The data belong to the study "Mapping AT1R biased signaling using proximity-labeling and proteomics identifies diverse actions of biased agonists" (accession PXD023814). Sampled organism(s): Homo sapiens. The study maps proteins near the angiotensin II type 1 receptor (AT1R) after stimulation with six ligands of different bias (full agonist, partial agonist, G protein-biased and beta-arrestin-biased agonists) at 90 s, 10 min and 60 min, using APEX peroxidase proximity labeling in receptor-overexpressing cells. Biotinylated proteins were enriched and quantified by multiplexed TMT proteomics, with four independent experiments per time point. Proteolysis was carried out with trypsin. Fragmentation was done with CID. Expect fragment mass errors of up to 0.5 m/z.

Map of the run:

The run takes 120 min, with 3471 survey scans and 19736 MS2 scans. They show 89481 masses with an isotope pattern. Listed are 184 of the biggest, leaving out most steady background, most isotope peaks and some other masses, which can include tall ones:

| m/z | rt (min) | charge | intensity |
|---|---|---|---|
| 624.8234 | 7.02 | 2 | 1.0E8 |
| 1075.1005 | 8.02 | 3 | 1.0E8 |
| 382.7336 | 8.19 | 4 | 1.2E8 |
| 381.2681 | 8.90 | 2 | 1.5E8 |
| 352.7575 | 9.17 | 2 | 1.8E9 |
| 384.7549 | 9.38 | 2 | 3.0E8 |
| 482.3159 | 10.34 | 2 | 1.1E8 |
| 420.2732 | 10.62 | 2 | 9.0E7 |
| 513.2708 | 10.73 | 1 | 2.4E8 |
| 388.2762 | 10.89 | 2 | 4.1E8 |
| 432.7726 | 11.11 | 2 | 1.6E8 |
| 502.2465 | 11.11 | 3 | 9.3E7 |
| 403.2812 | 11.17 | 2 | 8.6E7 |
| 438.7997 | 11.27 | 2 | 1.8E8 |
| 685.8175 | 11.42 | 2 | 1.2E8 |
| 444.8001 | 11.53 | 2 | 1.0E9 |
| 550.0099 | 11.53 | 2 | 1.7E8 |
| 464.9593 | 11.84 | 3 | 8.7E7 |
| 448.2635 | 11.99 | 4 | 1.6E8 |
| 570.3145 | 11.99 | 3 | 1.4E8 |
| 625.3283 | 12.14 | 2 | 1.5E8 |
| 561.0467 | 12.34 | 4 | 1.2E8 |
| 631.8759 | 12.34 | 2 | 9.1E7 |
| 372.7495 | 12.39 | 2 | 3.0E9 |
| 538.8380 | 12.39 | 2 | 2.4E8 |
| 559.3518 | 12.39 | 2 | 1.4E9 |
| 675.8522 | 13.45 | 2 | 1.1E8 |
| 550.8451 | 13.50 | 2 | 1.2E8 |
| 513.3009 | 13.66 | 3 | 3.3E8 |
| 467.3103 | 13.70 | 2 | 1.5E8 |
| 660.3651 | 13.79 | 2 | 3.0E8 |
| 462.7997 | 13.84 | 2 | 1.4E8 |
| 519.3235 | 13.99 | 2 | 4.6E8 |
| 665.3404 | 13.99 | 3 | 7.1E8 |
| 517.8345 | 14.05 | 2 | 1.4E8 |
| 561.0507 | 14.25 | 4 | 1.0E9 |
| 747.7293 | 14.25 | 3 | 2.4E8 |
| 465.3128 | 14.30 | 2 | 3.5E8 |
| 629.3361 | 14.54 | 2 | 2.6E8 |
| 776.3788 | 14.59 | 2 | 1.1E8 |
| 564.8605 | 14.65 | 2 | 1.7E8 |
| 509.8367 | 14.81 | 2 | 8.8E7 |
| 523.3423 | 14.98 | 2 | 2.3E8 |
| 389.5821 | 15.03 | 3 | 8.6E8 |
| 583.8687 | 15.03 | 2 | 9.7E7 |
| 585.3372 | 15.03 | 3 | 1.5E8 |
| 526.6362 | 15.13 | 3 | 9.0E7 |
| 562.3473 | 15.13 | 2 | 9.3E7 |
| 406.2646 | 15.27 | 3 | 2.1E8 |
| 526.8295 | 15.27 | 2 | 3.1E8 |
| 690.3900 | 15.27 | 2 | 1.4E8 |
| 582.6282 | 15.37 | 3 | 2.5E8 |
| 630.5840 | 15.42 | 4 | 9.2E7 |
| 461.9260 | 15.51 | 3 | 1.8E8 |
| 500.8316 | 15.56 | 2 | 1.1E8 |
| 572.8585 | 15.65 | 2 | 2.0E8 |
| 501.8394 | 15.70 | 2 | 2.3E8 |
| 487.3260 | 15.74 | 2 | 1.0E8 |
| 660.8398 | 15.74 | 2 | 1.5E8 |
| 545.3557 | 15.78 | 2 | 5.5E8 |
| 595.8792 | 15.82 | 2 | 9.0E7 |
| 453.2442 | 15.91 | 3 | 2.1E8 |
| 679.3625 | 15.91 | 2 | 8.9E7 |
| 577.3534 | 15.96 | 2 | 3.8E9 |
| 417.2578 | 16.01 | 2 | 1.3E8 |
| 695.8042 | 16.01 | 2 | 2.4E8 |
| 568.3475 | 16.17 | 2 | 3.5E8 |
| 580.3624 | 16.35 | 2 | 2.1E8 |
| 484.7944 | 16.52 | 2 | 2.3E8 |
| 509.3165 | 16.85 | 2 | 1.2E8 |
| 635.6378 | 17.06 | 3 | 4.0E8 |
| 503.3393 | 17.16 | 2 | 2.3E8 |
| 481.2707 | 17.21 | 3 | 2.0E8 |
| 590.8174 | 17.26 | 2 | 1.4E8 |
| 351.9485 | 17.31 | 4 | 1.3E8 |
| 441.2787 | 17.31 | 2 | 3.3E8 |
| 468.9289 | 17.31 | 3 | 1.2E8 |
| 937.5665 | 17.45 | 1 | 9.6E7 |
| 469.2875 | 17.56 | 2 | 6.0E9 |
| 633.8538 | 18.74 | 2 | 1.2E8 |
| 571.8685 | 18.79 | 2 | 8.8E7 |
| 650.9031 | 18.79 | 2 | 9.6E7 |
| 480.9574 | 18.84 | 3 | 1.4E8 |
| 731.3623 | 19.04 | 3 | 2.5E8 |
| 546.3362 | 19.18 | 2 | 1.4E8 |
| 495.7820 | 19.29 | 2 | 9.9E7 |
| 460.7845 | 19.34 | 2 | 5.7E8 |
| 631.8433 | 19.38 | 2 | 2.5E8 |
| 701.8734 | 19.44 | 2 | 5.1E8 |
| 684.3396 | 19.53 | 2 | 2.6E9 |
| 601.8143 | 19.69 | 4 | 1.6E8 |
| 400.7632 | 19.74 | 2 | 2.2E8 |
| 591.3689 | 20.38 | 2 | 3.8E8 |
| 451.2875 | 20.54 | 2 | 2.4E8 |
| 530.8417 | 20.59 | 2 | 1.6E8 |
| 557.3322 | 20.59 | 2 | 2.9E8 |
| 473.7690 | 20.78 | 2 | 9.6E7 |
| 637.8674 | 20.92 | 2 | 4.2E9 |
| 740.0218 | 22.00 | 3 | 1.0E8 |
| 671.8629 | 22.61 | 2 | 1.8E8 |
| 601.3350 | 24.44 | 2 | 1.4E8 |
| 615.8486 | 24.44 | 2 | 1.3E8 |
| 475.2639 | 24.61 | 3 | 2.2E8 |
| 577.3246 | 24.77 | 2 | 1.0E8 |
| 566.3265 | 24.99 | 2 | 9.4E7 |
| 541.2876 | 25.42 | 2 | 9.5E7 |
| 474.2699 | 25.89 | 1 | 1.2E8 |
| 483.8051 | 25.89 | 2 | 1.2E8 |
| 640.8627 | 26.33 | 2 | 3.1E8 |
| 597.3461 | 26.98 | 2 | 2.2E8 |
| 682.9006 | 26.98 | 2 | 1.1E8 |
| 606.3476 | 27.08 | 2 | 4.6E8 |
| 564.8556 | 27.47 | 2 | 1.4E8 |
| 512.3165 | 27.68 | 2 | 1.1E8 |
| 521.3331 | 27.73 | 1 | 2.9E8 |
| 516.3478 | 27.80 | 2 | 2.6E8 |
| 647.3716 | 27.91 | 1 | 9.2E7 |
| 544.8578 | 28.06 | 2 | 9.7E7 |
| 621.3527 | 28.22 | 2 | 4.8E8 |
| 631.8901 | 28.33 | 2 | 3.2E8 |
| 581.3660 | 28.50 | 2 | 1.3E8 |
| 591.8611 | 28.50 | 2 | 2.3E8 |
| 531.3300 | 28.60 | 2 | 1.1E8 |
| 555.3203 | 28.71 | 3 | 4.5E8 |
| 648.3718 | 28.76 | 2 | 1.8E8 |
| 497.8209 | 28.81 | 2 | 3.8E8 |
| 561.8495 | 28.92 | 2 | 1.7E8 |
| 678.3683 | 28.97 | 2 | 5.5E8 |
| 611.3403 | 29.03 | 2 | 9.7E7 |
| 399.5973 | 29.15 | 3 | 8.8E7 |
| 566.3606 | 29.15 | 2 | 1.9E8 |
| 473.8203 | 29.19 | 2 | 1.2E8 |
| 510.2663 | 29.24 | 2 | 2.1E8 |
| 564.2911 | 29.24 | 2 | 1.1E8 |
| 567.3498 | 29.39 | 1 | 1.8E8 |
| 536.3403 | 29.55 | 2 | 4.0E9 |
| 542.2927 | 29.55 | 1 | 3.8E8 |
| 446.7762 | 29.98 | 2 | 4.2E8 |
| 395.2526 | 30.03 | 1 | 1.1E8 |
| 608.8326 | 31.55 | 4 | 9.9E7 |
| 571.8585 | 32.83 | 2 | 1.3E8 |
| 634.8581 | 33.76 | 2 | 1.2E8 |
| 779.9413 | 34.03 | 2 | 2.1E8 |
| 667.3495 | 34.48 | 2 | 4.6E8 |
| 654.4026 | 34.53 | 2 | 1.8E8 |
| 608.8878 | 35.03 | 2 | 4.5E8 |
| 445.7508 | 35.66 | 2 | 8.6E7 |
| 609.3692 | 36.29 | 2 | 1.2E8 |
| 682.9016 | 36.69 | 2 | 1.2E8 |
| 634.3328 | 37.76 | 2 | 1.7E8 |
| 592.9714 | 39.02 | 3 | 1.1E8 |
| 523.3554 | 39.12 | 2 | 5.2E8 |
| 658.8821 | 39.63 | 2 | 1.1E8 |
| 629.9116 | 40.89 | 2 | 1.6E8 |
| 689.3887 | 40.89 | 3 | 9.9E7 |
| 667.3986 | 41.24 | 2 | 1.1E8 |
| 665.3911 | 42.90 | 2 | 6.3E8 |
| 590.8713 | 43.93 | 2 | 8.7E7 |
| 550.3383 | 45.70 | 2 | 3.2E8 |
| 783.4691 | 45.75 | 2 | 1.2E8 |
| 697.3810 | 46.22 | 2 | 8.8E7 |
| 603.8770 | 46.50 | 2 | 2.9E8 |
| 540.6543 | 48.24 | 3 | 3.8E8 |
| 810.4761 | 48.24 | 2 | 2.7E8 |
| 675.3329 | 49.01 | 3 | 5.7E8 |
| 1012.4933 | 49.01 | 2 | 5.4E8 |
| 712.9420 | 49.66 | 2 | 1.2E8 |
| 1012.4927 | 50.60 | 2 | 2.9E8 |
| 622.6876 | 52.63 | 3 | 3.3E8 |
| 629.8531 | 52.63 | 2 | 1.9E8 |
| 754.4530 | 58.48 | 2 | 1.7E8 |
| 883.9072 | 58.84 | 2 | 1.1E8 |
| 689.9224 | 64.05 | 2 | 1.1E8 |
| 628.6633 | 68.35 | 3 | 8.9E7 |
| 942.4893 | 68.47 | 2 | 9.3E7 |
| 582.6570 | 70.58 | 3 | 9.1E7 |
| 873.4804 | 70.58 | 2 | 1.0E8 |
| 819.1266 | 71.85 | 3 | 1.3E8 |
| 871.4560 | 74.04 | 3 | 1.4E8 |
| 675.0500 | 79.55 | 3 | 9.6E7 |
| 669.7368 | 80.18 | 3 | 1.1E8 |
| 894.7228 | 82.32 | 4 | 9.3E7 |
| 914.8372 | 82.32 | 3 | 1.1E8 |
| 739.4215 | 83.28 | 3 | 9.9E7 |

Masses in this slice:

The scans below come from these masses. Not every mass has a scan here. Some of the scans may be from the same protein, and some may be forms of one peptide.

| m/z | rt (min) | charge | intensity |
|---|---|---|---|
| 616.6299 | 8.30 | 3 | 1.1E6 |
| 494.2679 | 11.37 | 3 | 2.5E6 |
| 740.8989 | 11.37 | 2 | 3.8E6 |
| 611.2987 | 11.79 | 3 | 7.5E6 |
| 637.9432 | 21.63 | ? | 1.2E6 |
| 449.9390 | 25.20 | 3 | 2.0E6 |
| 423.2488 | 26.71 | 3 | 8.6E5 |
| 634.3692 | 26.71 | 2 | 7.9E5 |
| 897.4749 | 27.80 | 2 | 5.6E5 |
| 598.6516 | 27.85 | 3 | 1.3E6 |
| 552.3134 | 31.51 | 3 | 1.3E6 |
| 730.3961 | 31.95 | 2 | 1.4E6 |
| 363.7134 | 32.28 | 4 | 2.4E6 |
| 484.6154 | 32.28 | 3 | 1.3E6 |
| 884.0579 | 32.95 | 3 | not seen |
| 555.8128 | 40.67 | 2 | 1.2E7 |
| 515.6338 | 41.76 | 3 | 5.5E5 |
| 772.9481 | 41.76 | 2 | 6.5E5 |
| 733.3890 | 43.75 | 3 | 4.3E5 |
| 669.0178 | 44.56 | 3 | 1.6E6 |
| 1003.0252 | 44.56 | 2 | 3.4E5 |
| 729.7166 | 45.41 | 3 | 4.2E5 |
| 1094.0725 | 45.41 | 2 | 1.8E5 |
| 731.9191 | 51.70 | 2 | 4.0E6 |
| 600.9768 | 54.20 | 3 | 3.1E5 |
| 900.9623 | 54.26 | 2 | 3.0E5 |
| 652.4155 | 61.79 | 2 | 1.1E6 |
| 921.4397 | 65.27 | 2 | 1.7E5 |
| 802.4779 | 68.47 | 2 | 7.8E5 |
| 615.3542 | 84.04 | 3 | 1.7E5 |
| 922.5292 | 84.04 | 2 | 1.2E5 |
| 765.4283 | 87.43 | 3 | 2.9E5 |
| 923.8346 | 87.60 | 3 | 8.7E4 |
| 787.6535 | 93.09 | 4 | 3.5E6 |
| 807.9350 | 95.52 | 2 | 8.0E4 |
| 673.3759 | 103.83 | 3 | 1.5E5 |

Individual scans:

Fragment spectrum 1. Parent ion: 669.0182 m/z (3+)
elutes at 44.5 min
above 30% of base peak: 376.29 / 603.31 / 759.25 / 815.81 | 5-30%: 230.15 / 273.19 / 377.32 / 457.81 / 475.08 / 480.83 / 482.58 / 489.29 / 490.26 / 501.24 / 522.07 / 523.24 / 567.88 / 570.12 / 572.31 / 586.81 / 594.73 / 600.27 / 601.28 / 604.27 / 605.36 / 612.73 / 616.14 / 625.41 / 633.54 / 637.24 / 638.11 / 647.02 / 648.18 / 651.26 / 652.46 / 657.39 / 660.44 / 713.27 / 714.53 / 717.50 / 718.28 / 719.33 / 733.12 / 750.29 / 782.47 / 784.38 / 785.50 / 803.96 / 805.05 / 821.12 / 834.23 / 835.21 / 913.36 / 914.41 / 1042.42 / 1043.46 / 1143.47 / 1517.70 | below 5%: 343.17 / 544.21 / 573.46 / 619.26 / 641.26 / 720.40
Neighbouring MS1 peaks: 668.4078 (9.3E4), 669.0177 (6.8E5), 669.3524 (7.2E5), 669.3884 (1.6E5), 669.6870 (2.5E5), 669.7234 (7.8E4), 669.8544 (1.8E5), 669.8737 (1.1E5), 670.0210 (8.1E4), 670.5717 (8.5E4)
Likeliest peptide: [+229.1629]-EQLLAEEEDDDLK[+229.1629], probability 99%
From: Leucine-rich repeat and calponin homology domain-containing protein 2 (LRCH2, Q5VUJ6)
Peak identities:
m/z 376.29: y1
m/z 489.29: y2
m/z 604.27: y3
m/z 719.33: y4
m/z 834.23: y5
m/z 647.02: y9++
m/z 600.27: b3
m/z 713.27: b4
m/z 784.38: b5
m/z 913.36: b6
m/z 1042.42: b7
m/z 522.07: b7++
m/z 759.25: b11++
m/z 815.81: b12++
m/z 572.31: a3
m/z 377.32: y1 M+1
m/z 490.26: y2 M+1
m/z 720.40: y4 M+1

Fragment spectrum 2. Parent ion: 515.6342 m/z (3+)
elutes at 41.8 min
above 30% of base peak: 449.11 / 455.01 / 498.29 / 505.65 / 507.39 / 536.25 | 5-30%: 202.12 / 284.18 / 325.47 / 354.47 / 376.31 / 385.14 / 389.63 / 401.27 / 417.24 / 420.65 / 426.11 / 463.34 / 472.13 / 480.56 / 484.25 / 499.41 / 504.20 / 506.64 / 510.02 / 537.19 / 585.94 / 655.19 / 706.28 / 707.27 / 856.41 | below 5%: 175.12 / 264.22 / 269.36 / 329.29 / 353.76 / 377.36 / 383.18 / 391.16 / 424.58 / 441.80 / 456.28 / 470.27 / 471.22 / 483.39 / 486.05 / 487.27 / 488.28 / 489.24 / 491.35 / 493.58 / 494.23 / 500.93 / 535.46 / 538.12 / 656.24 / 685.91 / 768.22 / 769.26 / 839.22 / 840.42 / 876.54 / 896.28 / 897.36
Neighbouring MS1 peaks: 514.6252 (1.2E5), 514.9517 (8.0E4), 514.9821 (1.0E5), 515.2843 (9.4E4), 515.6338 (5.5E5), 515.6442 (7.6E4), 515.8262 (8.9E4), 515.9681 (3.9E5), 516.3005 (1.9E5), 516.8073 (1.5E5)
Likeliest peptide: [+229.1629]-GAPEAIAGLC[+57.0215]K[+229.1629], probability 98%
From: Polyamine-transporting ATPase 13A3 (ATP13A3, Q9H7F0)
Peak identities:
m/z 376.31: y1
m/z 536.25: y2
m/z 706.28: y4
m/z 389.63: y5++
m/z 455.01: b3
m/z 655.19: b5
m/z 768.22: b6
m/z 385.14: b6++
m/z 839.22: b7
m/z 420.65: b7++
m/z 896.28: b8
m/z 449.11: b8++
m/z 505.65: b9++
m/z 377.36: y1 M+1

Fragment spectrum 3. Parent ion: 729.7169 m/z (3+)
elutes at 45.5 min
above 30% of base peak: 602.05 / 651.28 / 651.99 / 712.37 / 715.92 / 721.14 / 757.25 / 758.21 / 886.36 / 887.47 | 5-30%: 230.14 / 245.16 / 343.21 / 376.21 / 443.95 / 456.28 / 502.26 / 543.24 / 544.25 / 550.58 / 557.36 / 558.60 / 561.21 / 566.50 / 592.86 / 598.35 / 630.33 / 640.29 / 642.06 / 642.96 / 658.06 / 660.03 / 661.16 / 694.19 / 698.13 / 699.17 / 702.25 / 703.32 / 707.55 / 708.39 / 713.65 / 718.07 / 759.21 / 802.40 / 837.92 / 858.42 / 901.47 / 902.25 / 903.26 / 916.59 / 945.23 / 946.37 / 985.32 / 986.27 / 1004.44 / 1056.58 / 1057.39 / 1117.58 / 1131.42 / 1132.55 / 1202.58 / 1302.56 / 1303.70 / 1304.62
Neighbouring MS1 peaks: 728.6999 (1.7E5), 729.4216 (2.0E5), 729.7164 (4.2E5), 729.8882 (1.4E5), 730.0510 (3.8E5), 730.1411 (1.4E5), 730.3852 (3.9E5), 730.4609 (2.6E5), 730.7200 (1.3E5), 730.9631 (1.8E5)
Likeliest peptide: [+229.1629]-TVISEGEGEAVEPVDSIAR, probability 99%
From: NHS-like protein 1 (NHSL1, Q5SYE7)
Peak identities:
m/z 561.21: y5
m/z 660.03: y6
m/z 757.25: y7
m/z 886.36: y8
m/z 985.32: y9
m/z 1056.58: y10
m/z 543.24: b3
m/z 630.33: b4
m/z 945.23: b7
m/z 1131.42: b9
m/z 566.50: b9++
m/z 1202.58: b10
m/z 602.05: b10++
m/z 651.28: b11++
m/z 715.92: b12++
m/z 557.36: b9-H2O++
m/z 592.86: b10-H2O++ or y11++
m/z 544.25: b3 M+1
m/z 661.16: y6 M+1
m/z 758.21: y7 M+1

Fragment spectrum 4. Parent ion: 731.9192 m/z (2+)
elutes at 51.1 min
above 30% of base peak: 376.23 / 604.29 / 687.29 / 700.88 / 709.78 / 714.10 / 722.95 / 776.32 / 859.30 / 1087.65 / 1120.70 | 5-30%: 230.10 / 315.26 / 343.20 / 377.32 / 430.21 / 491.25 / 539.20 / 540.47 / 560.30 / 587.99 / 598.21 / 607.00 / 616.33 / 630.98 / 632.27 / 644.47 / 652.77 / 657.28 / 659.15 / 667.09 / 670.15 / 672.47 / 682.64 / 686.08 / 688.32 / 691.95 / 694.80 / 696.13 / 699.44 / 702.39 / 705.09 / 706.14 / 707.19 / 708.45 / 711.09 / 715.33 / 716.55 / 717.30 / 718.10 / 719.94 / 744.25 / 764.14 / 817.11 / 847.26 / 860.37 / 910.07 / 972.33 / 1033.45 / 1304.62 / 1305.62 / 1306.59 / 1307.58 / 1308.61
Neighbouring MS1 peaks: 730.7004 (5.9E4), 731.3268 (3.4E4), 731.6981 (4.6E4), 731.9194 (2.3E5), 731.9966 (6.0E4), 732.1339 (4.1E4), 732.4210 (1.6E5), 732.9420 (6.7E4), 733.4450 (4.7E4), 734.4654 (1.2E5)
Likeliest peptide: [+229.1629]-ISWAGDLDK[+229.1629], probability 99%
From: Myelin protein zero-like protein 1 (MPZL1, O95297)
Peak identities:
m/z 376.23: y1
m/z 491.25: y2
m/z 604.29: y3
m/z 776.32: y5
m/z 847.26: y6
m/z 1033.45: y7
m/z 1120.70: y8
m/z 343.20: b1
m/z 430.21: b2
m/z 616.33: b3
m/z 687.29: b4
m/z 744.25: b5
m/z 859.30: b6
m/z 972.33: b7
m/z 1087.65: b8
m/z 598.21: b3-H2O
m/z 315.26: a1
m/z 722.95: parent-H2O++
m/z 377.32: y1 M+1
m/z 688.32: b4 M+1
m/z 860.37: b6 M+1

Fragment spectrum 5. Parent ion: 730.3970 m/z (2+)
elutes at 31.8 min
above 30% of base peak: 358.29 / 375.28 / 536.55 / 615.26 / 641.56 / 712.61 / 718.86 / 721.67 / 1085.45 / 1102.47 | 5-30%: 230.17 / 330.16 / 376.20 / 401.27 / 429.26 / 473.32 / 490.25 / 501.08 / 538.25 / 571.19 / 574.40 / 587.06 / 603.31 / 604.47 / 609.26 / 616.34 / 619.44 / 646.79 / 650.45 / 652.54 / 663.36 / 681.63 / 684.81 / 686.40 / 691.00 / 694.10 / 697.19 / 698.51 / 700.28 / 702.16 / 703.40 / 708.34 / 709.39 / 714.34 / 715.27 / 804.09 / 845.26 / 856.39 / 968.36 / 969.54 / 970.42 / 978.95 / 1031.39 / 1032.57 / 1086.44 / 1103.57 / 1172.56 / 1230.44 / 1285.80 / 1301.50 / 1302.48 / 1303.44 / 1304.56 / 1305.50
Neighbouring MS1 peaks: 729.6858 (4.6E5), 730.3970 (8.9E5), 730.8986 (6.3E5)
Likeliest peptide: [+229.1629]-QAWIQNDSLR, probability 99%
From: Multidrug resistance-associated protein 1 (ABCC1, P33527)
Peak identities:
m/z 375.28: y3
m/z 490.25: y4
m/z 604.47: y5
m/z 845.26: y7
m/z 1031.39: y8
m/z 1102.47: y9
m/z 358.29: b1
m/z 429.26: b2
m/z 615.26: b3
m/z 856.39: b5
m/z 970.42: b6
m/z 1085.45: b7
m/z 1172.56: b8
m/z 1285.80: b9
m/z 714.34: y6-H2O
m/z 715.27: y6-NH3
m/z 330.16: a1
m/z 401.27: a2
m/z 700.28: a4
m/z 721.67: parent-H2O++
m/z 376.20: y3 M+1
m/z 616.34: b3 M+1
m/z 1032.57: y8 M+1
m/z 1086.44: b7 M+1
m/z 1103.57: y9 M+1

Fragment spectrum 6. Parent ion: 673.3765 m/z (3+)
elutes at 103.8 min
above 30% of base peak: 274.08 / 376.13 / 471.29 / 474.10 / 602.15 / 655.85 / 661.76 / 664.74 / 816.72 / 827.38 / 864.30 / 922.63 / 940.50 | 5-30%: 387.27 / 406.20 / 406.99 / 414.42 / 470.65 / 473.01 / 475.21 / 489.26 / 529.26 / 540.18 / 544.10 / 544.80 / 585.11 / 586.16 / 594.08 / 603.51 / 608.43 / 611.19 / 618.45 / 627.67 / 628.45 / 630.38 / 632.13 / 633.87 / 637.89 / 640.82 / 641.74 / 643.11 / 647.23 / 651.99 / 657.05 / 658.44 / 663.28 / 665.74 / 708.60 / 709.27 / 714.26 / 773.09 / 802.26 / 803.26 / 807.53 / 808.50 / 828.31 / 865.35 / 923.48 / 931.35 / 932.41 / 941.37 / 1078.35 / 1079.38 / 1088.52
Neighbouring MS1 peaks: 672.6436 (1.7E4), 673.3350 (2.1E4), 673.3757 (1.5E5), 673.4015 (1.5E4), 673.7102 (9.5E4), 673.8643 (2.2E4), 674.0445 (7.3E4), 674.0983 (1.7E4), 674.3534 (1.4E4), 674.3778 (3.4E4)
Likeliest peptide: [+229.1629]-IEIQNIFEEAQSLVR, probability 99%
From: BAG family molecular chaperone regulator 5 (BAG5, Q9UL15)
Peak identities:
m/z 274.08: y2
m/z 387.27: y3
m/z 474.10: y4
m/z 602.15: y5
m/z 802.26: y7
m/z 931.35: y8
m/z 1078.35: y9
m/z 827.38: b5
m/z 940.50: b6
m/z 544.10: b7++
m/z 773.09: b11++
m/z 816.72: b12++
m/z 922.63: b14++
m/z 585.11: b3 or y5-NH3
m/z 828.31: b5 M+1
m/z 941.37: b6 M+1

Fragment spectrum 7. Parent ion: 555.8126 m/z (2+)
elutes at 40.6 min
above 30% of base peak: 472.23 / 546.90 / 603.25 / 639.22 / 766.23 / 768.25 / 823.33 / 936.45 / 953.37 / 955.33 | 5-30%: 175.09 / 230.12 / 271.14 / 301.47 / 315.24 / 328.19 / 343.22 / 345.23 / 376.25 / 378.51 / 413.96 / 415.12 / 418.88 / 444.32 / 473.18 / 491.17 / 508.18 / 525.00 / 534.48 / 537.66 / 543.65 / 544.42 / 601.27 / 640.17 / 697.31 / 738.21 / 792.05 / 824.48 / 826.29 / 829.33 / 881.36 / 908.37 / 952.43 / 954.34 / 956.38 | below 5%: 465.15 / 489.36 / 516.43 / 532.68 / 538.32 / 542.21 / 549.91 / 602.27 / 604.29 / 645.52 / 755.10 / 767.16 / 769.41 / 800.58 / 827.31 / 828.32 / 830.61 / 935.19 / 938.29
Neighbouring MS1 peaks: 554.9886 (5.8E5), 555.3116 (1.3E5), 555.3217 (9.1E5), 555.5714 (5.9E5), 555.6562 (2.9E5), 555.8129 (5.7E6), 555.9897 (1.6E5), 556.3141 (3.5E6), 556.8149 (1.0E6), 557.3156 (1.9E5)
Likeliest peptide: [+229.1629]-LEMYGIR, probability 99%
From: FERM, ARHGEF and pleckstrin domain-containing protein 1 (FARP1, Q9Y4F1) (or a close relative)
Peak identities:
m/z 175.09: y1
m/z 345.23: y3
m/z 508.18: y4
m/z 639.22: y5
m/z 768.25: y6
m/z 343.22: b1
m/z 472.23: b2
m/z 603.25: b3
m/z 766.23: b4
m/z 823.33: b5
m/z 936.45: b6
m/z 271.14: y2-NH3
m/z 328.19: y3-NH3
m/z 491.17: y4-NH3
m/z 315.24: a1
m/z 444.32: a2
m/z 546.90: parent-H2O++
m/z 473.18: b2 M+1
m/z 604.29: b3 M+1
m/z 640.17: y5 M+1
m/z 767.16: b4 M+1
m/z 769.41: y6 M+1
m/z 824.48: b5 M+1

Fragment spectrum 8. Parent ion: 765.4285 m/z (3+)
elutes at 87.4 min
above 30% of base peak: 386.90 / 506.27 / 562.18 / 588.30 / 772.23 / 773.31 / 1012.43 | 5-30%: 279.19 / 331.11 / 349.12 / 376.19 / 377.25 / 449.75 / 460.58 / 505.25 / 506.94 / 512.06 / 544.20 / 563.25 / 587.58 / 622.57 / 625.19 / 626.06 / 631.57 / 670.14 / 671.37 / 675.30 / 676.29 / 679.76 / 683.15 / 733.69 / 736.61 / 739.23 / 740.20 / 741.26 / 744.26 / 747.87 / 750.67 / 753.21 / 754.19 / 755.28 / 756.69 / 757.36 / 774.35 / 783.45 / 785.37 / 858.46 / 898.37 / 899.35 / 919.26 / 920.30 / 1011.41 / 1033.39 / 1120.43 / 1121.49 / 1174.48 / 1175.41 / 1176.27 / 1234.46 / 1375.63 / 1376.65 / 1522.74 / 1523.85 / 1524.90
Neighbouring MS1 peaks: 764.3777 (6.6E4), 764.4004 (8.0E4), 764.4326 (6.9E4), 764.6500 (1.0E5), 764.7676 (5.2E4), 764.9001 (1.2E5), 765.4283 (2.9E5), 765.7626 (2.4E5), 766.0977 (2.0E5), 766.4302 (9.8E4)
Likeliest peptide: [+229.1629]-TPEIIDLYSNFPIGEK[+229.1629], probability 99%
From: Cyclin-G-associated kinase (GAK, O14976)
Peak identities:
m/z 376.19: y1
m/z 505.25: y2
m/z 562.18: y3
m/z 675.30: y4
m/z 772.23: y5
m/z 386.90: y5++
m/z 919.26: y6
m/z 1033.39: y7
m/z 1120.43: y8
m/z 756.69: y11++
m/z 331.11: b1
m/z 279.19: b3++
m/z 670.14: b4
m/z 783.45: b5
m/z 898.37: b6
m/z 449.75: b6++
m/z 1011.41: b7
m/z 506.27: b7++
m/z 1174.48: b8
m/z 588.30: b8++
m/z 631.57: b9++
m/z 1375.63: b10
m/z 1522.74: b11
m/z 544.20: y3-H2O
m/z 377.25: y1 M+1
m/z 563.25: y3 M+1
m/z 899.35: b6 M+1
m/z 1175.41: b8 M+1
m/z 1376.65: b10 M+1

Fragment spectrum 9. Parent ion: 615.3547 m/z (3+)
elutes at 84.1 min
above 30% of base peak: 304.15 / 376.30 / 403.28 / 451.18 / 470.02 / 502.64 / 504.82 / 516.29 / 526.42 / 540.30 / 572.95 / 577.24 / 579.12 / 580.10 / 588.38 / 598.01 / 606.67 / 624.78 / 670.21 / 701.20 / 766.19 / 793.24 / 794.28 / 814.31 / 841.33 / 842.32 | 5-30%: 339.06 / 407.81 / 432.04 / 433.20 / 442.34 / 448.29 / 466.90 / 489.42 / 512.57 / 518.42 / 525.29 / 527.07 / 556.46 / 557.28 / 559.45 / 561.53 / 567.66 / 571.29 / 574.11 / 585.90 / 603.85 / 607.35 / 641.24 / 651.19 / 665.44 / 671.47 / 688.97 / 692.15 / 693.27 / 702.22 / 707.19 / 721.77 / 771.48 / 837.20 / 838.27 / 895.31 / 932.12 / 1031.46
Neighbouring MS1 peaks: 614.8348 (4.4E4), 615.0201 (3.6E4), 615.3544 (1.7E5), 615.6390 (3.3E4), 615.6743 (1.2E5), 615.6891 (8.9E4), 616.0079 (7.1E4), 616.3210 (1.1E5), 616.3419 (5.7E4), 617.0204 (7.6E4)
Likeliest peptide: [+229.1629]-LVIN[+0.9840]GNPITIFQER, probability 90%; alternatively [+229.1629]-LVINGN[+0.9840]PITIFQER, probability 5%
The site of the modification is ambiguous.
From: Glyceraldehyde-3-phosphate dehydrogenase (GAPDH, P04406)
Peak identities, taking the likeliest candidate:
m/z 304.15: y2
m/z 432.04: y3
m/z 579.12: y4
m/z 692.15: y5
m/z 793.24: y6
m/z 502.64: y8++
m/z 559.45: y9++
m/z 442.34: b2
m/z 670.21: b4
m/z 841.33: b6
m/z 470.02: b7++
m/z 526.42: b8++
m/z 577.24: b9++

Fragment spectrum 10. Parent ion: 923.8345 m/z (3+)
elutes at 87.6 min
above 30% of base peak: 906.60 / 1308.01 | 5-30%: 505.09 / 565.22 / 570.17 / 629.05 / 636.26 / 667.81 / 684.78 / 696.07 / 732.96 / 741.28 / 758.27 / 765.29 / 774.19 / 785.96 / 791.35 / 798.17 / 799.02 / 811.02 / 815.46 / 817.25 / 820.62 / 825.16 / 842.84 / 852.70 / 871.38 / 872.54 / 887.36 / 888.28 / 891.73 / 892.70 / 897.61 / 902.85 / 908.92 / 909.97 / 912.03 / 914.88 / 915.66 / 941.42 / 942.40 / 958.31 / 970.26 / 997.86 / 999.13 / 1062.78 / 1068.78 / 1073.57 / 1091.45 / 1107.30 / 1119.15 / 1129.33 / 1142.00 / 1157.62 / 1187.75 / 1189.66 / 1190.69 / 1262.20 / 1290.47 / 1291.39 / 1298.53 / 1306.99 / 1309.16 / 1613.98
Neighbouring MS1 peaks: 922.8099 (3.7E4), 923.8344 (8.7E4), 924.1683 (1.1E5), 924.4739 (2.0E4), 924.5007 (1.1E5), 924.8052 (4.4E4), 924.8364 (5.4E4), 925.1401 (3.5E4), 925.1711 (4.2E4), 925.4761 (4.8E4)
Likeliest peptide: [+229.1629]-EETSRPPMPLITTEALQMVQLR, probability 99%
From: NHS-like protein 1 (NHSL1, Q5SYE7)
Peak identities:
m/z 774.19: y6
m/z 887.36: y7
m/z 958.31: y8
m/z 758.27: y13++
m/z 1091.45: y19++
m/z 741.28: b11++
m/z 791.35: b12++
m/z 906.60: b14++
m/z 1062.78: b17++
m/z 1298.53: b21++

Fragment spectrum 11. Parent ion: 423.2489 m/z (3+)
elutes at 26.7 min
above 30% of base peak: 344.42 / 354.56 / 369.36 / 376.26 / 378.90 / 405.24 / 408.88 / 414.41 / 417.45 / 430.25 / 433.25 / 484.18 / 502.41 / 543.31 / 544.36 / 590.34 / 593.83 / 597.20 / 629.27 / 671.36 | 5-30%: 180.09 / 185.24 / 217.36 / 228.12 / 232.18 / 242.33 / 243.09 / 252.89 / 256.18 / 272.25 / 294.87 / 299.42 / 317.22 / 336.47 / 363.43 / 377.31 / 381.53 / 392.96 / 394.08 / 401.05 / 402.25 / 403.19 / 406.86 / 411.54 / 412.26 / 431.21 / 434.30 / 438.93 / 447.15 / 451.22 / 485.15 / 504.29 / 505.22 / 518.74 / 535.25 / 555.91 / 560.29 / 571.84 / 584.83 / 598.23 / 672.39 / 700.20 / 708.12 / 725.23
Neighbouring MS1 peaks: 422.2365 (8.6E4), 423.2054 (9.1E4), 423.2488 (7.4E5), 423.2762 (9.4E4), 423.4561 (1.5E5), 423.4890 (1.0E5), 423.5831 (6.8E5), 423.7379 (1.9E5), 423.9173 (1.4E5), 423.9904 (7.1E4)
Likeliest peptide: [+229.1629]-SLLQLDHGR, probability 99%
From: Rho GTPase-activating protein 5 (ARHGAP5, Q13017)
Peak identities:
m/z 232.18: y2
m/z 185.24: y3++
m/z 484.18: y4
m/z 597.20: y5
m/z 725.23: y6
m/z 363.43: y6++
m/z 317.22: b1
m/z 430.25: b2
m/z 543.31: b3
m/z 671.36: b4
m/z 392.96: b5++
m/z 518.74: b7++
m/z 412.26: b2-H2O
m/z 417.45: parent-H2O+++
m/z 431.21: b2 M+1
m/z 485.15: y4 M+1
m/z 544.36: b3 M+1
m/z 598.23: y5 M+1
m/z 672.39: b4 M+1

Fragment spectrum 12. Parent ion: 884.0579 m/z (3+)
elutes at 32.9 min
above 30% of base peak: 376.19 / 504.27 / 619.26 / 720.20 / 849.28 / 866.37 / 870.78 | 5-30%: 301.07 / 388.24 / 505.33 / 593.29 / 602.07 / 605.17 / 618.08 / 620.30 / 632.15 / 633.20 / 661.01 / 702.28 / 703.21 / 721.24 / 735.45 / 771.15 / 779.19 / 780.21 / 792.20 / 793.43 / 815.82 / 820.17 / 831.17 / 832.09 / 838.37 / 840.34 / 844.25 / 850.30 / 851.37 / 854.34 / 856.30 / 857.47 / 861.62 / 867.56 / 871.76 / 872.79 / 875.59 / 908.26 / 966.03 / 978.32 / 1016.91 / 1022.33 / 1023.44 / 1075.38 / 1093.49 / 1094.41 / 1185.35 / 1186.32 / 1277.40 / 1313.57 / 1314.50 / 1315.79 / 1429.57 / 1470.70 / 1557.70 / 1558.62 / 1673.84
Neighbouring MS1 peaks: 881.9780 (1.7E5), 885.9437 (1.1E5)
Likeliest peptide: [+229.1629]-ASPFC[+57.0215]DDYQDEDEETDQK[+229.1629], probability 99%
From: NHS-like protein 1 (NHSL1, Q5SYE7)
Peak identities:
m/z 376.19: y1
m/z 504.27: y2
m/z 619.26: y3
m/z 720.20: y4
m/z 849.28: y5
m/z 978.32: y6
m/z 1093.49: y7
m/z 872.79: y12++
m/z 301.07: b1
m/z 388.24: b2
m/z 632.15: b4
m/z 792.20: b5
m/z 1022.33: b7
m/z 1185.35: b8
m/z 593.29: b8++
m/z 1313.57: b9
m/z 1557.70: b11
m/z 779.19: b11++
m/z 966.03: b14++
m/z 702.28: y4-H2O
m/z 703.21: y4-NH3
m/z 1075.38: y7-H2O
m/z 661.01: y9-NH3++
m/z 505.33: y2 M+1
m/z 620.30: y3 M+1
m/z 633.20: b4 M+1
m/z 721.24: y4 M+1
m/z 850.30: y5 M+1
m/z 1023.44: b7 M+1

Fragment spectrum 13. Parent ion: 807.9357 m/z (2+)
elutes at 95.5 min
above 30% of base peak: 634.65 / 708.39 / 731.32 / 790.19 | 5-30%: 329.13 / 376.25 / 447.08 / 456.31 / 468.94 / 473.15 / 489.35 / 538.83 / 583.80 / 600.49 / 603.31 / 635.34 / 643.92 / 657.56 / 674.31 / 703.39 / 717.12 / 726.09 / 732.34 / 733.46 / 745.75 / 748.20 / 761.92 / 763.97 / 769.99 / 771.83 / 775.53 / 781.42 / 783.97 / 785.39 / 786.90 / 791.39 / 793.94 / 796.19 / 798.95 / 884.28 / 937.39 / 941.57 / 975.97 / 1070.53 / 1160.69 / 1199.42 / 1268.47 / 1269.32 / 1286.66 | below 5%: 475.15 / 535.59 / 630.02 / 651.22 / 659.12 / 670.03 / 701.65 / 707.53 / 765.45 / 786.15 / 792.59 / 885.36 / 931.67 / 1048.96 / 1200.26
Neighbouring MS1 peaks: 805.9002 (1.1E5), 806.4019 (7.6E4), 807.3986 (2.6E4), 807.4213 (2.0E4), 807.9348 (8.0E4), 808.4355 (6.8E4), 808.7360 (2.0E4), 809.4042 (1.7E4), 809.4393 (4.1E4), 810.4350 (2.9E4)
Likeliest peptide: [+229.1629]-LIFQPIEESFY, probability 99%
From: Man(5)GlcNAc(2)-PP-dolichol translocation protein RFT1 (RFT1, Q96AA3)
Peak identities:
m/z 329.13: y2
m/z 674.31: y5
m/z 884.28: y7
m/z 456.31: b2
m/z 603.31: b3
m/z 731.32: b4
m/z 941.57: b6
m/z 1070.53: b7
m/z 1286.66: b9
m/z 1268.47: b9-H2O
m/z 703.39: a4
m/z 798.95: parent-H2O++
m/z 732.34: b4 M+1
m/z 885.36: y7 M+1
m/z 1269.32: b9-H2O M+1

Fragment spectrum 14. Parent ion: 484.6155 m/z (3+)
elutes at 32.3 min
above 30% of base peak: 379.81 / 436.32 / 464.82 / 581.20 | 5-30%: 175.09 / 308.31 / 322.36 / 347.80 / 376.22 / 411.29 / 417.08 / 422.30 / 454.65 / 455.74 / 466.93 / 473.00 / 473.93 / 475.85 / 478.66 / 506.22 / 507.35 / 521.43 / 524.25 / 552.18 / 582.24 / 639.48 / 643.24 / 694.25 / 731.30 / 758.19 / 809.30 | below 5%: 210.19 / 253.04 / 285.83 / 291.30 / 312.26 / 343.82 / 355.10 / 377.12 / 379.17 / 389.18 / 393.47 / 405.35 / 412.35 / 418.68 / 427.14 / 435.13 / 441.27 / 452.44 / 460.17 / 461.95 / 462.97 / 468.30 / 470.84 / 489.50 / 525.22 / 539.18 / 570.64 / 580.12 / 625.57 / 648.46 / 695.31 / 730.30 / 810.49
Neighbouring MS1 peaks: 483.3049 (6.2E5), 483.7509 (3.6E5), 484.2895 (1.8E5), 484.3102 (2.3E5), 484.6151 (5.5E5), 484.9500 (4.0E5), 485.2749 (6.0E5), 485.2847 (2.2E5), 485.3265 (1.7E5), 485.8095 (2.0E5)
Likeliest peptide: [+229.1629]-YLHDLGIVHR, probability 99%
From: Calcium/calmodulin-dependent protein kinase type 1 (CAMK1, Q14012)
Peak identities:
m/z 175.09: y1
m/z 411.29: y3
m/z 524.25: y4
m/z 581.20: y5
m/z 694.25: y6
m/z 809.30: y7
m/z 473.93: y8++
m/z 506.22: b2
m/z 643.24: b3
m/z 322.36: b3++
m/z 758.19: b4
m/z 379.81: b4++
m/z 436.32: b5++
m/z 464.82: b6++
m/z 521.43: b7++ or y9-H2O++
m/z 478.66: parent-H2O+++
m/z 412.35: y3 M+1
m/z 525.22: y4 M+1
m/z 582.24: y5 M+1
m/z 695.31: y6 M+1
m/z 810.49: y7 M+1

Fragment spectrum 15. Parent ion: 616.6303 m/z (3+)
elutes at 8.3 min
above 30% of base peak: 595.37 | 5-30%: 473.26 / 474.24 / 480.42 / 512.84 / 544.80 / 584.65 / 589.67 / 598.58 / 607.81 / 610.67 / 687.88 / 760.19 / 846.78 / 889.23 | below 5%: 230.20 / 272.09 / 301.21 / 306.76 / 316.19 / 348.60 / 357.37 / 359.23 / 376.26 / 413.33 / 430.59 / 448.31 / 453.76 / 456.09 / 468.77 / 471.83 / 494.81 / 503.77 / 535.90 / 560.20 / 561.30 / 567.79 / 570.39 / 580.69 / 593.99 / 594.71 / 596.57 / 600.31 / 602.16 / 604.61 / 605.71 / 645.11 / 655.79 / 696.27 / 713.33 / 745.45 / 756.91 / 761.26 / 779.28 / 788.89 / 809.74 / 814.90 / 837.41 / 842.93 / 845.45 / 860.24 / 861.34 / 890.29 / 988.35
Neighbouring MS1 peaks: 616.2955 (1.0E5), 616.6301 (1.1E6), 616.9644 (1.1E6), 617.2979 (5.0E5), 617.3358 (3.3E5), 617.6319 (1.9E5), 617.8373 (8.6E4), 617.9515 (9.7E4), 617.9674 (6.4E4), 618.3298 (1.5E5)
Likeliest peptide: [+229.1629]-EDGNDEVM[+15.9949]TPSRPR, probability 99%
From: NHS-like protein 1 (NHSL1, Q5SYE7)
Peak identities:
m/z 272.09: y2
m/z 713.33: y6
m/z 480.42: y8++
m/z 544.80: y9++
m/z 602.16: y10++
m/z 687.88: y12++
m/z 760.19: b5
m/z 889.23: b6
m/z 988.35: b7
m/z 494.81: b7++
m/z 788.89: b12++
m/z 837.41: b13++
m/z 595.37: y5-NH3
m/z 696.27: y6-NH3
m/z 596.57: y5-NH3 M+1
m/z 761.26: b5 M+1
m/z 890.29: b6 M+1

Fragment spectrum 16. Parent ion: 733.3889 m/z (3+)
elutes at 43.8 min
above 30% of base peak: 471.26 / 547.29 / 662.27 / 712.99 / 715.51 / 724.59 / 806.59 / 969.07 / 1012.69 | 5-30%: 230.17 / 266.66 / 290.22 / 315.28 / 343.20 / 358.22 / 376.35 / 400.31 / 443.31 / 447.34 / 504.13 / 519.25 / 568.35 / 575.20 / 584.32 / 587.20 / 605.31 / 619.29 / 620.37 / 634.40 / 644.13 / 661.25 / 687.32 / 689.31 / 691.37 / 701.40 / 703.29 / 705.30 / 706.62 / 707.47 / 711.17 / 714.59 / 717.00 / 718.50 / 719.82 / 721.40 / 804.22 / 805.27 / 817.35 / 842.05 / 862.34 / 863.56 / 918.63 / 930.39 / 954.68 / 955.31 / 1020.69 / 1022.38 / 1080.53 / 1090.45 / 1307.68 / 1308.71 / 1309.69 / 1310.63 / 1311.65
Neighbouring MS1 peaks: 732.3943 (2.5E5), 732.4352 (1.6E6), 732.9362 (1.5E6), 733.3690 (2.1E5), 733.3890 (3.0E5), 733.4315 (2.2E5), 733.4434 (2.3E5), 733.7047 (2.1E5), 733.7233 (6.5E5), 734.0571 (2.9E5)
Likeliest peptide: [+229.1629]-IEDTEIISPVAERPEDR, probability 99%
From: Leukemia inhibitory factor receptor (LIFR, P42702)
Peak identities:
m/z 290.22: y2
m/z 691.37: y12++
m/z 806.59: y14++
m/z 343.20: b1
m/z 587.20: b3
m/z 817.35: b5
m/z 930.39: b6
m/z 842.05: b13++
m/z 955.31: b15++
m/z 1012.69: b16++
m/z 605.31: b9-H2O++
m/z 1308.71: b10-H2O
m/z 315.28: a1
m/z 1309.69: b10-H2O M+1

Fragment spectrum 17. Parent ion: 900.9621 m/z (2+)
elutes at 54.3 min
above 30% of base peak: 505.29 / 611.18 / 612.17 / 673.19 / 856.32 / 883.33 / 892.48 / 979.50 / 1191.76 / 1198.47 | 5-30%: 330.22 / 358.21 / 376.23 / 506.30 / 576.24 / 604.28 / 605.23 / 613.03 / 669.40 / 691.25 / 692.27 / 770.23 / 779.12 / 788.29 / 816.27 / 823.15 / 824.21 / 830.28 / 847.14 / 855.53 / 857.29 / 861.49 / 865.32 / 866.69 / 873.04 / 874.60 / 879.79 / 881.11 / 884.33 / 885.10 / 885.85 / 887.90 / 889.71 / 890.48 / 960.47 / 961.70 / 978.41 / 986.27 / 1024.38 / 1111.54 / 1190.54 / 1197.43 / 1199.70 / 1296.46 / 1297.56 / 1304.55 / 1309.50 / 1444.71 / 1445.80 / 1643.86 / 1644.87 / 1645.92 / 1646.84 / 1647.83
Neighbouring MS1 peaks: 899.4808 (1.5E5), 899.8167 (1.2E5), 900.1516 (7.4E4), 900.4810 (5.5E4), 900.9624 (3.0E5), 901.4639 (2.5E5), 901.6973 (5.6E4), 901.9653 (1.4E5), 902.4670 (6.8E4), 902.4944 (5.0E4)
Likeliest peptide: [+229.1629]-QFVSSSLPDIC[+57.0215]YR, probability 99%
From: CCHC-type zinc finger nucleic acid binding protein (CNBP, P62633)
Peak identities:
m/z 611.18: y4
m/z 823.15: y6
m/z 1197.43: y10
m/z 1296.46: y11
m/z 358.21: b1
m/z 505.29: b2
m/z 604.28: b3
m/z 691.25: b4
m/z 865.32: b6
m/z 978.41: b7
m/z 1190.54: b9
m/z 673.19: b4-H2O
m/z 960.47: b7-H2O
m/z 330.22: a1
m/z 576.24: a3
m/z 506.30: b2 M+1

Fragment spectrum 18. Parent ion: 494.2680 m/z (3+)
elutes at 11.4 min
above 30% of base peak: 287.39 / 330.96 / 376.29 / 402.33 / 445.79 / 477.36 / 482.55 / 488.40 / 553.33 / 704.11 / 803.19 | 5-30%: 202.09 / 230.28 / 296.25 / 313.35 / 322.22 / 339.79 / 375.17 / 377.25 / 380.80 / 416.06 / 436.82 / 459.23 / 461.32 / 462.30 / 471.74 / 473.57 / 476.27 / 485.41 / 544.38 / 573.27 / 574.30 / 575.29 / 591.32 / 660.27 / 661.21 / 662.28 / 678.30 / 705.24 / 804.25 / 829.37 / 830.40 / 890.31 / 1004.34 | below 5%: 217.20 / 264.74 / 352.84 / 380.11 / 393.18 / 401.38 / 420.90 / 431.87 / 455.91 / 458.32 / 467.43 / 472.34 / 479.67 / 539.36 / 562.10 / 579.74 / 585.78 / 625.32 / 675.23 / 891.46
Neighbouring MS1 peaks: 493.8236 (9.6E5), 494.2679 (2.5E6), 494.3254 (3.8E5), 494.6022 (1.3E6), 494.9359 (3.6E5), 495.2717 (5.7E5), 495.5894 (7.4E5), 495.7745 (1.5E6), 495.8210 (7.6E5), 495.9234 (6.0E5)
Likeliest peptide: [+229.1629]-ETDEVSNTK[+229.1629], probability 99%
From: Protein PRRC2C (PRRC2C, Q9Y520)
Peak identities:
m/z 376.29: y1
m/z 477.36: y2
m/z 591.32: y3
m/z 296.25: y3++
m/z 678.30: y4
m/z 339.79: y4++
m/z 704.11: b4
m/z 803.19: b5
m/z 402.33: b5++
m/z 890.31: b6
m/z 445.79: b6++
m/z 1004.34: b7
m/z 553.33: b8++
m/z 459.23: y2-H2O
m/z 573.27: y3-H2O
m/z 660.27: y4-H2O
m/z 436.82: b6-H2O++
m/z 488.40: parent-H2O+++
m/z 377.25: y1 M+1
m/z 705.24: b4 M+1
m/z 804.25: b5 M+1
m/z 891.46: b6 M+1

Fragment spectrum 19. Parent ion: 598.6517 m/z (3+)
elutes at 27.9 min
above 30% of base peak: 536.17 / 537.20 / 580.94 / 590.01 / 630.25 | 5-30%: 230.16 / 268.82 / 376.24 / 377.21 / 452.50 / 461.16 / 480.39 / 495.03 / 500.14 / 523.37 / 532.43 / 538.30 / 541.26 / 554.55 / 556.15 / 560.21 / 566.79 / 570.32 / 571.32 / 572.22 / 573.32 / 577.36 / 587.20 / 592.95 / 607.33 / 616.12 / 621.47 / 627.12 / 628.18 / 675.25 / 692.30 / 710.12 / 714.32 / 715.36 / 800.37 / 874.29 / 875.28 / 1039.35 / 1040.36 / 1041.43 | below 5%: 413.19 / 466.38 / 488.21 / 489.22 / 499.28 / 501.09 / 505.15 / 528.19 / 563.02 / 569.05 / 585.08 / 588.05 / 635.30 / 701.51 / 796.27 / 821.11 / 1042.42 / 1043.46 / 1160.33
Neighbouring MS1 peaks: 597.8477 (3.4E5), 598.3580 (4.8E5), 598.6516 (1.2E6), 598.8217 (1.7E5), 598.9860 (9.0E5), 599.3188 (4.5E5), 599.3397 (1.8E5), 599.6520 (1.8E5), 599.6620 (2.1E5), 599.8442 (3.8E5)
Likeliest peptide: [+229.1629]-SNGLIC[+57.0215]GGNGVC[+57.0215]K[+229.1629], probability 99%
From: Integrin beta-1 (ITGB1, P05556)
Peak identities:
m/z 376.24: y1
m/z 536.17: y2
m/z 268.82: y2++
m/z 635.30: y3
m/z 692.30: y4
m/z 488.21: b3
m/z 714.32: b5
m/z 874.29: b6
m/z 466.38: b7++
m/z 630.25: b11++
m/z 675.25: y4-NH3
m/z 413.19: b2-H2O
m/z 592.95: parent-H2O+++

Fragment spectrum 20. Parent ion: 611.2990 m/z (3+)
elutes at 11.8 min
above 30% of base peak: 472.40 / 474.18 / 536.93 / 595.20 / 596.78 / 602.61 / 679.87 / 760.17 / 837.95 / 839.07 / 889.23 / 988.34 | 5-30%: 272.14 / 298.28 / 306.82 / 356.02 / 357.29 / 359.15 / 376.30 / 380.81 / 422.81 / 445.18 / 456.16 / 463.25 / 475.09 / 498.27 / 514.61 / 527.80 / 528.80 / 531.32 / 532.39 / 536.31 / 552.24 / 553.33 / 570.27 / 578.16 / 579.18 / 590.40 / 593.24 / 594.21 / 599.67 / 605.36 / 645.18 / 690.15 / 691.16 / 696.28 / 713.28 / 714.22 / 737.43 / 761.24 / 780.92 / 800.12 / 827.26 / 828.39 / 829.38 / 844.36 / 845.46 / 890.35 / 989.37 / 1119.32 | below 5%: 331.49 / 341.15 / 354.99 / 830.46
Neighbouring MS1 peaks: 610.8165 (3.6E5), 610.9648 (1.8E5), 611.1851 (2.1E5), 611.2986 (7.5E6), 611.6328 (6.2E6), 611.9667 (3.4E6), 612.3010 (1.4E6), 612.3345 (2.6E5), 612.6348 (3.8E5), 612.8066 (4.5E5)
Against scan 15, the neutral mass is about 15.99 Da lighter. Recurring here: scan 15's b5, b6, b7, y2 and y6. Shifted by that mass, divided by the ion's charge: scan 15's b12++ to 780.92, b13++ to 829.38, y8++ to 472.40, y9++ to 536.93, y12++ to 679.87.
Likeliest peptide: [+229.1629]-EDGNDEVMTPSRPR, probability 99%
From: NHS-like protein 1 (NHSL1, Q5SYE7)
Peak identities:
m/z 272.14: y2
m/z 306.82: y5++
m/z 713.28: y6
m/z 357.29: y6++
m/z 844.36: y7
m/z 422.81: y7++
m/z 472.40: y8++
m/z 536.93: y9++
m/z 679.87: y12++
m/z 737.43: y13++
m/z 359.15: b1
m/z 474.18: b2
m/z 645.18: b4
m/z 760.17: b5
m/z 889.23: b6
m/z 988.34: b7
m/z 1119.32: b8
m/z 780.92: b12++
m/z 829.38: b13++
m/z 498.27: y4-NH3
m/z 595.20: y5-NH3
m/z 696.28: y6-NH3
m/z 463.25: y8-H2O++
m/z 527.80: y9-H2O++
m/z 456.16: b2-H2O
m/z 605.36: parent-H2O+++
m/z 475.09: b2 M+1
m/z 714.22: y6 M+1
m/z 761.24: b5 M+1
m/z 845.46: y7 M+1
m/z 890.35: b6 M+1
m/z 989.37: b7 M+1

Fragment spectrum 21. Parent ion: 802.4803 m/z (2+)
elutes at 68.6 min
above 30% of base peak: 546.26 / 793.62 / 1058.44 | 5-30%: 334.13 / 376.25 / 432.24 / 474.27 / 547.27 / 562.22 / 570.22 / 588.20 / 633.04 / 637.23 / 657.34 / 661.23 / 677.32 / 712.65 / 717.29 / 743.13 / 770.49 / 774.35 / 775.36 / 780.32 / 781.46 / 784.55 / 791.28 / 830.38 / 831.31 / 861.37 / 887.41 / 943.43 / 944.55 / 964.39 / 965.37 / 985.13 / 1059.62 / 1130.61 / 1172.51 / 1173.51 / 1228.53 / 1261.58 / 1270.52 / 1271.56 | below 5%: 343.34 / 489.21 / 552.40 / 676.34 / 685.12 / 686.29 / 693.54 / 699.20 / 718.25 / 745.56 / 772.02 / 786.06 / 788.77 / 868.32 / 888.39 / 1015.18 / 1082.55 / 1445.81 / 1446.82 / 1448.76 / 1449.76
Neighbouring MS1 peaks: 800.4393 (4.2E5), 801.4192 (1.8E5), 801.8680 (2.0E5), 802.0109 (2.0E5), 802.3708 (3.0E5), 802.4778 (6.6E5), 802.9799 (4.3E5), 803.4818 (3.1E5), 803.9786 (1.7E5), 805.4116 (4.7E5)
Likeliest peptide: [+229.1629]-LMNEILN[+0.9840]GIK[+229.1629], probability 99%
From: Multidrug resistance-associated protein 1 (ABCC1, P33527)
Peak identities:
m/z 376.25: y1
m/z 489.21: y2
m/z 546.26: y3
m/z 661.23: y4
m/z 774.35: y5
m/z 887.41: y6
m/z 1130.61: y8
m/z 1261.58: y9
m/z 474.27: b2
m/z 588.20: b3
m/z 717.29: b4
m/z 830.38: b5
m/z 943.43: b6
m/z 1058.44: b7
m/z 1228.53: b9
m/z 570.22: b3-H2O
m/z 699.20: b4-H2O
m/z 793.62: parent-H2O++
m/z 547.27: y3 M+1
m/z 718.25: b4 M+1
m/z 775.36: y5 M+1
m/z 831.31: b5 M+1
m/z 888.39: y6 M+1
m/z 944.55: b6 M+1
m/z 1059.62: b7 M+1

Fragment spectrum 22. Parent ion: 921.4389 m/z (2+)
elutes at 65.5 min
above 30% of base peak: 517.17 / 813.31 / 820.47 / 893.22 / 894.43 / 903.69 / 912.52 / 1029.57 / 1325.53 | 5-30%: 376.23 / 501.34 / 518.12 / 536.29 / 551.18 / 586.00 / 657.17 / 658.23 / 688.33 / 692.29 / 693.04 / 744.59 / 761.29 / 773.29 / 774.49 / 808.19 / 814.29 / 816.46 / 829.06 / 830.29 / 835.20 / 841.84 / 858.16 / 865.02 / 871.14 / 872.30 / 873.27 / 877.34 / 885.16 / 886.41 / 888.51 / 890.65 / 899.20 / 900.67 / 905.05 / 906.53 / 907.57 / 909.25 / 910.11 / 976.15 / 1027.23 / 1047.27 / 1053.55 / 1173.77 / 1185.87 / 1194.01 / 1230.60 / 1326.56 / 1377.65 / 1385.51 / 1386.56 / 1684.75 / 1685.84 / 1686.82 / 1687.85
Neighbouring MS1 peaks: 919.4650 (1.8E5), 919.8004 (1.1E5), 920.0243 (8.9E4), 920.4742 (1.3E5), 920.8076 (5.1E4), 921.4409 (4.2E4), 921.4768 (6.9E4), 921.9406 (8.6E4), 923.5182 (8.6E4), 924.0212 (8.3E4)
Likeliest peptide: [+229.1629]-GYTFDYAYDWVGR, probability 40%; alternatively none of these, probability 60%
From: Casein kinase I isoform gamma-1 (CSNK1G1, Q9HCP0), if the peptide is right
Peak identities:
m/z 517.17: y4
m/z 1029.57: y8
m/z 551.18: b3
m/z 813.31: b5
m/z 1047.27: b7
m/z 1325.53: b9
m/z 912.52: parent-H2O++
m/z 518.12: y4 M+1
m/z 814.29: b5 M+1
m/z 1326.56: b9 M+1

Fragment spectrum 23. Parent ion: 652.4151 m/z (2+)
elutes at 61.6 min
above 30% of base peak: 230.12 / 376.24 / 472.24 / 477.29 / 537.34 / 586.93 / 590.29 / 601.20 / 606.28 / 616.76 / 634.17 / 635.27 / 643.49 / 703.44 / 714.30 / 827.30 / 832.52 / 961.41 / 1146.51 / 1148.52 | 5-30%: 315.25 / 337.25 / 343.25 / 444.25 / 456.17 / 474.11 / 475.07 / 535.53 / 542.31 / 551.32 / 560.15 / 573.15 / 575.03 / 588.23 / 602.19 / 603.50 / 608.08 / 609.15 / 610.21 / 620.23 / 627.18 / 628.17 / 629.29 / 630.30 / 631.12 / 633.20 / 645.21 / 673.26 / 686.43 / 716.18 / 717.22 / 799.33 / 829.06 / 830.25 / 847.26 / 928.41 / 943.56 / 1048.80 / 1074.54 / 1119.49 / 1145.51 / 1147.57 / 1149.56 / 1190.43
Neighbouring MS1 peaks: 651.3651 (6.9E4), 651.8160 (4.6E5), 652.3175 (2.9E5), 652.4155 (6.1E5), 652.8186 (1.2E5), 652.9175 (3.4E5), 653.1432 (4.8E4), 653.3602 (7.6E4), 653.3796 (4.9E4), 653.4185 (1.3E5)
Likeliest peptide: [+229.1629]-LEELLTK[+229.1629], probability 30%; alternatively [+229.1629]-LEELITK[+229.1629], probability 30%; alternatively [+229.1629]-IEELITK[+229.1629], probability 30%
Leucine and isoleucine cannot be told apart here.
From: BAG family molecular chaperone regulator 5 (BAG5, Q9UL15) (or a close relative)
Peak identities, taking the likeliest candidate:
m/z 376.24: y1
m/z 477.29: y2
m/z 590.29: y3
m/z 703.44: y4
m/z 832.52: y5
m/z 961.41: y6
m/z 343.25: b1
m/z 472.24: b2
m/z 601.20: b3
m/z 714.30: b4
m/z 827.30: b5
m/z 928.41: b6
m/z 943.56: y6-H2O
m/z 315.25: a1
m/z 444.25: a2
m/z 573.15: a3
m/z 686.43: y4-NH3 or a4
m/z 643.49: parent-H2O++
m/z 602.19: b3 M+1

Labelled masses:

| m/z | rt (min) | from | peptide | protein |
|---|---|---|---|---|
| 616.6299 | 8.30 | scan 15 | [+229.1629]-EDGNDEVM[+15.9949]TPSRPR | NHSL1 |
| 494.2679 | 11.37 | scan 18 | [+229.1629]-ETDEVSNTK[+229.1629] | PRRC2C |
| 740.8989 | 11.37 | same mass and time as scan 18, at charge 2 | [+229.1629]-ETDEVSNTK[+229.1629] | PRRC2C |
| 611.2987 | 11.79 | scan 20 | [+229.1629]-EDGNDEVMTPSRPR | NHSL1 |
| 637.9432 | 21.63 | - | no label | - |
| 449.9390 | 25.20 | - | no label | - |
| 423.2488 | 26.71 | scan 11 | [+229.1629]-SLLQLDHGR | ARHGAP5 |
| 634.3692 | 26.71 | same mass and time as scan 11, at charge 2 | [+229.1629]-SLLQLDHGR | ARHGAP5 |
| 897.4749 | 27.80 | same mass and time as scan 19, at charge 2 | [+229.1629]-SNGLIC[+57.0215]GGNGVC[+57.0215]K[+229.1629] | ITGB1 |
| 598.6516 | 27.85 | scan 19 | [+229.1629]-SNGLIC[+57.0215]GGNGVC[+57.0215]K[+229.1629] | ITGB1 |
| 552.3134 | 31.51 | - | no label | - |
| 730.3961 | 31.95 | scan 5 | [+229.1629]-QAWIQNDSLR | ABCC1 |
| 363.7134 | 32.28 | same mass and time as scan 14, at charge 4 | [+229.1629]-YLHDLGIVHR | CAMK1 |
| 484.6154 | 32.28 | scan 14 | [+229.1629]-YLHDLGIVHR | CAMK1 |
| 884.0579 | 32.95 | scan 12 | [+229.1629]-ASPFC[+57.0215]DDYQDEDEETDQK[+229.1629] | NHSL1 |
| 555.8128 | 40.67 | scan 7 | [+229.1629]-LEMYGIR | FARP1 (or a close relative) |
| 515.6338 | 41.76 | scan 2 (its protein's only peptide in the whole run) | [+229.1629]-GAPEAIAGLC[+57.0215]K[+229.1629] | ATP13A3 (rests on one peptide) |
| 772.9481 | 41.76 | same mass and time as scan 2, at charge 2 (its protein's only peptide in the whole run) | [+229.1629]-GAPEAIAGLC[+57.0215]K[+229.1629] | ATP13A3 (rests on one peptide) |
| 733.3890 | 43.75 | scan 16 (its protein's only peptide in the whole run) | [+229.1629]-IEDTEIISPVAERPEDR | LIFR (rests on one peptide) |
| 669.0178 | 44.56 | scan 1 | [+229.1629]-EQLLAEEEDDDLK[+229.1629] | LRCH2 |
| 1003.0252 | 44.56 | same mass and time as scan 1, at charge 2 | [+229.1629]-EQLLAEEEDDDLK[+229.1629] | LRCH2 |
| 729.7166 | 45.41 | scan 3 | [+229.1629]-TVISEGEGEAVEPVDSIAR | NHSL1 |
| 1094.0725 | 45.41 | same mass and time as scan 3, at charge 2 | [+229.1629]-TVISEGEGEAVEPVDSIAR | NHSL1 |
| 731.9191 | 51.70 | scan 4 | [+229.1629]-ISWAGDLDK[+229.1629] | MPZL1 |
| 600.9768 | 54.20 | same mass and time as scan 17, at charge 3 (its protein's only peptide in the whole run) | [+229.1629]-QFVSSSLPDIC[+57.0215]YR | CNBP (rests on one peptide) |
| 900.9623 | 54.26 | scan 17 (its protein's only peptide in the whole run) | [+229.1629]-QFVSSSLPDIC[+57.0215]YR | CNBP (rests on one peptide) |
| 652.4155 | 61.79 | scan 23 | [+229.1629]-LEELLTK[+229.1629] (I or L uncertain) | BAG5 (or a close relative) |
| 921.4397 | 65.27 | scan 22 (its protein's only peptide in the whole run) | [+229.1629]-GYTFDYAYDWVGR (only a guess) | CSNK1G1, if the peptide is right (rests on one peptide) |
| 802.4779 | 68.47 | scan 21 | [+229.1629]-LMNEILN[+0.9840]GIK[+229.1629] | ABCC1 |
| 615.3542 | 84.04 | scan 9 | [+229.1629]-LVIN[+0.9840]GNPITIFQER (site uncertain) | GAPDH |
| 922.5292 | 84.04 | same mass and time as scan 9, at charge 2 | [+229.1629]-LVIN[+0.9840]GNPITIFQER (site uncertain) | GAPDH |
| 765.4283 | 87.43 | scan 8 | [+229.1629]-TPEIIDLYSNFPIGEK[+229.1629] | GAK |
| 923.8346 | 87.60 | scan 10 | [+229.1629]-EETSRPPMPLITTEALQMVQLR | NHSL1 |
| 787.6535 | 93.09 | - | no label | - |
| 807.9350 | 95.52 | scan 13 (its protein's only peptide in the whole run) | [+229.1629]-LIFQPIEESFY | RFT1 (rests on one peptide) |
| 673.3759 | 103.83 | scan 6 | [+229.1629]-IEIQNIFEEAQSLVR | BAG5 |

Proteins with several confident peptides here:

- Scans 3, 10, 12, 15 and 20: 4 peptides of NHS-like protein 1 (NHSL1, Q5SYE7). These scans cover residues 144-161, 1062-1083, 1342-1355 and 1527-1545 of its 1610 residues.
- Scans 5 and 21: 2 peptides of Multidrug resistance-associated protein 1 (ABCC1, P33527). These scans cover residues 504-513 and 714-723 of its 1531 residues.
- Scans 6 and 23: 2 peptides of BAG family molecular chaperone regulator 5 (BAG5, Q9UL15). These scans cover residues 92-106 and 398-404 of its 447 residues. 1 of the peptides could also come from a close relative.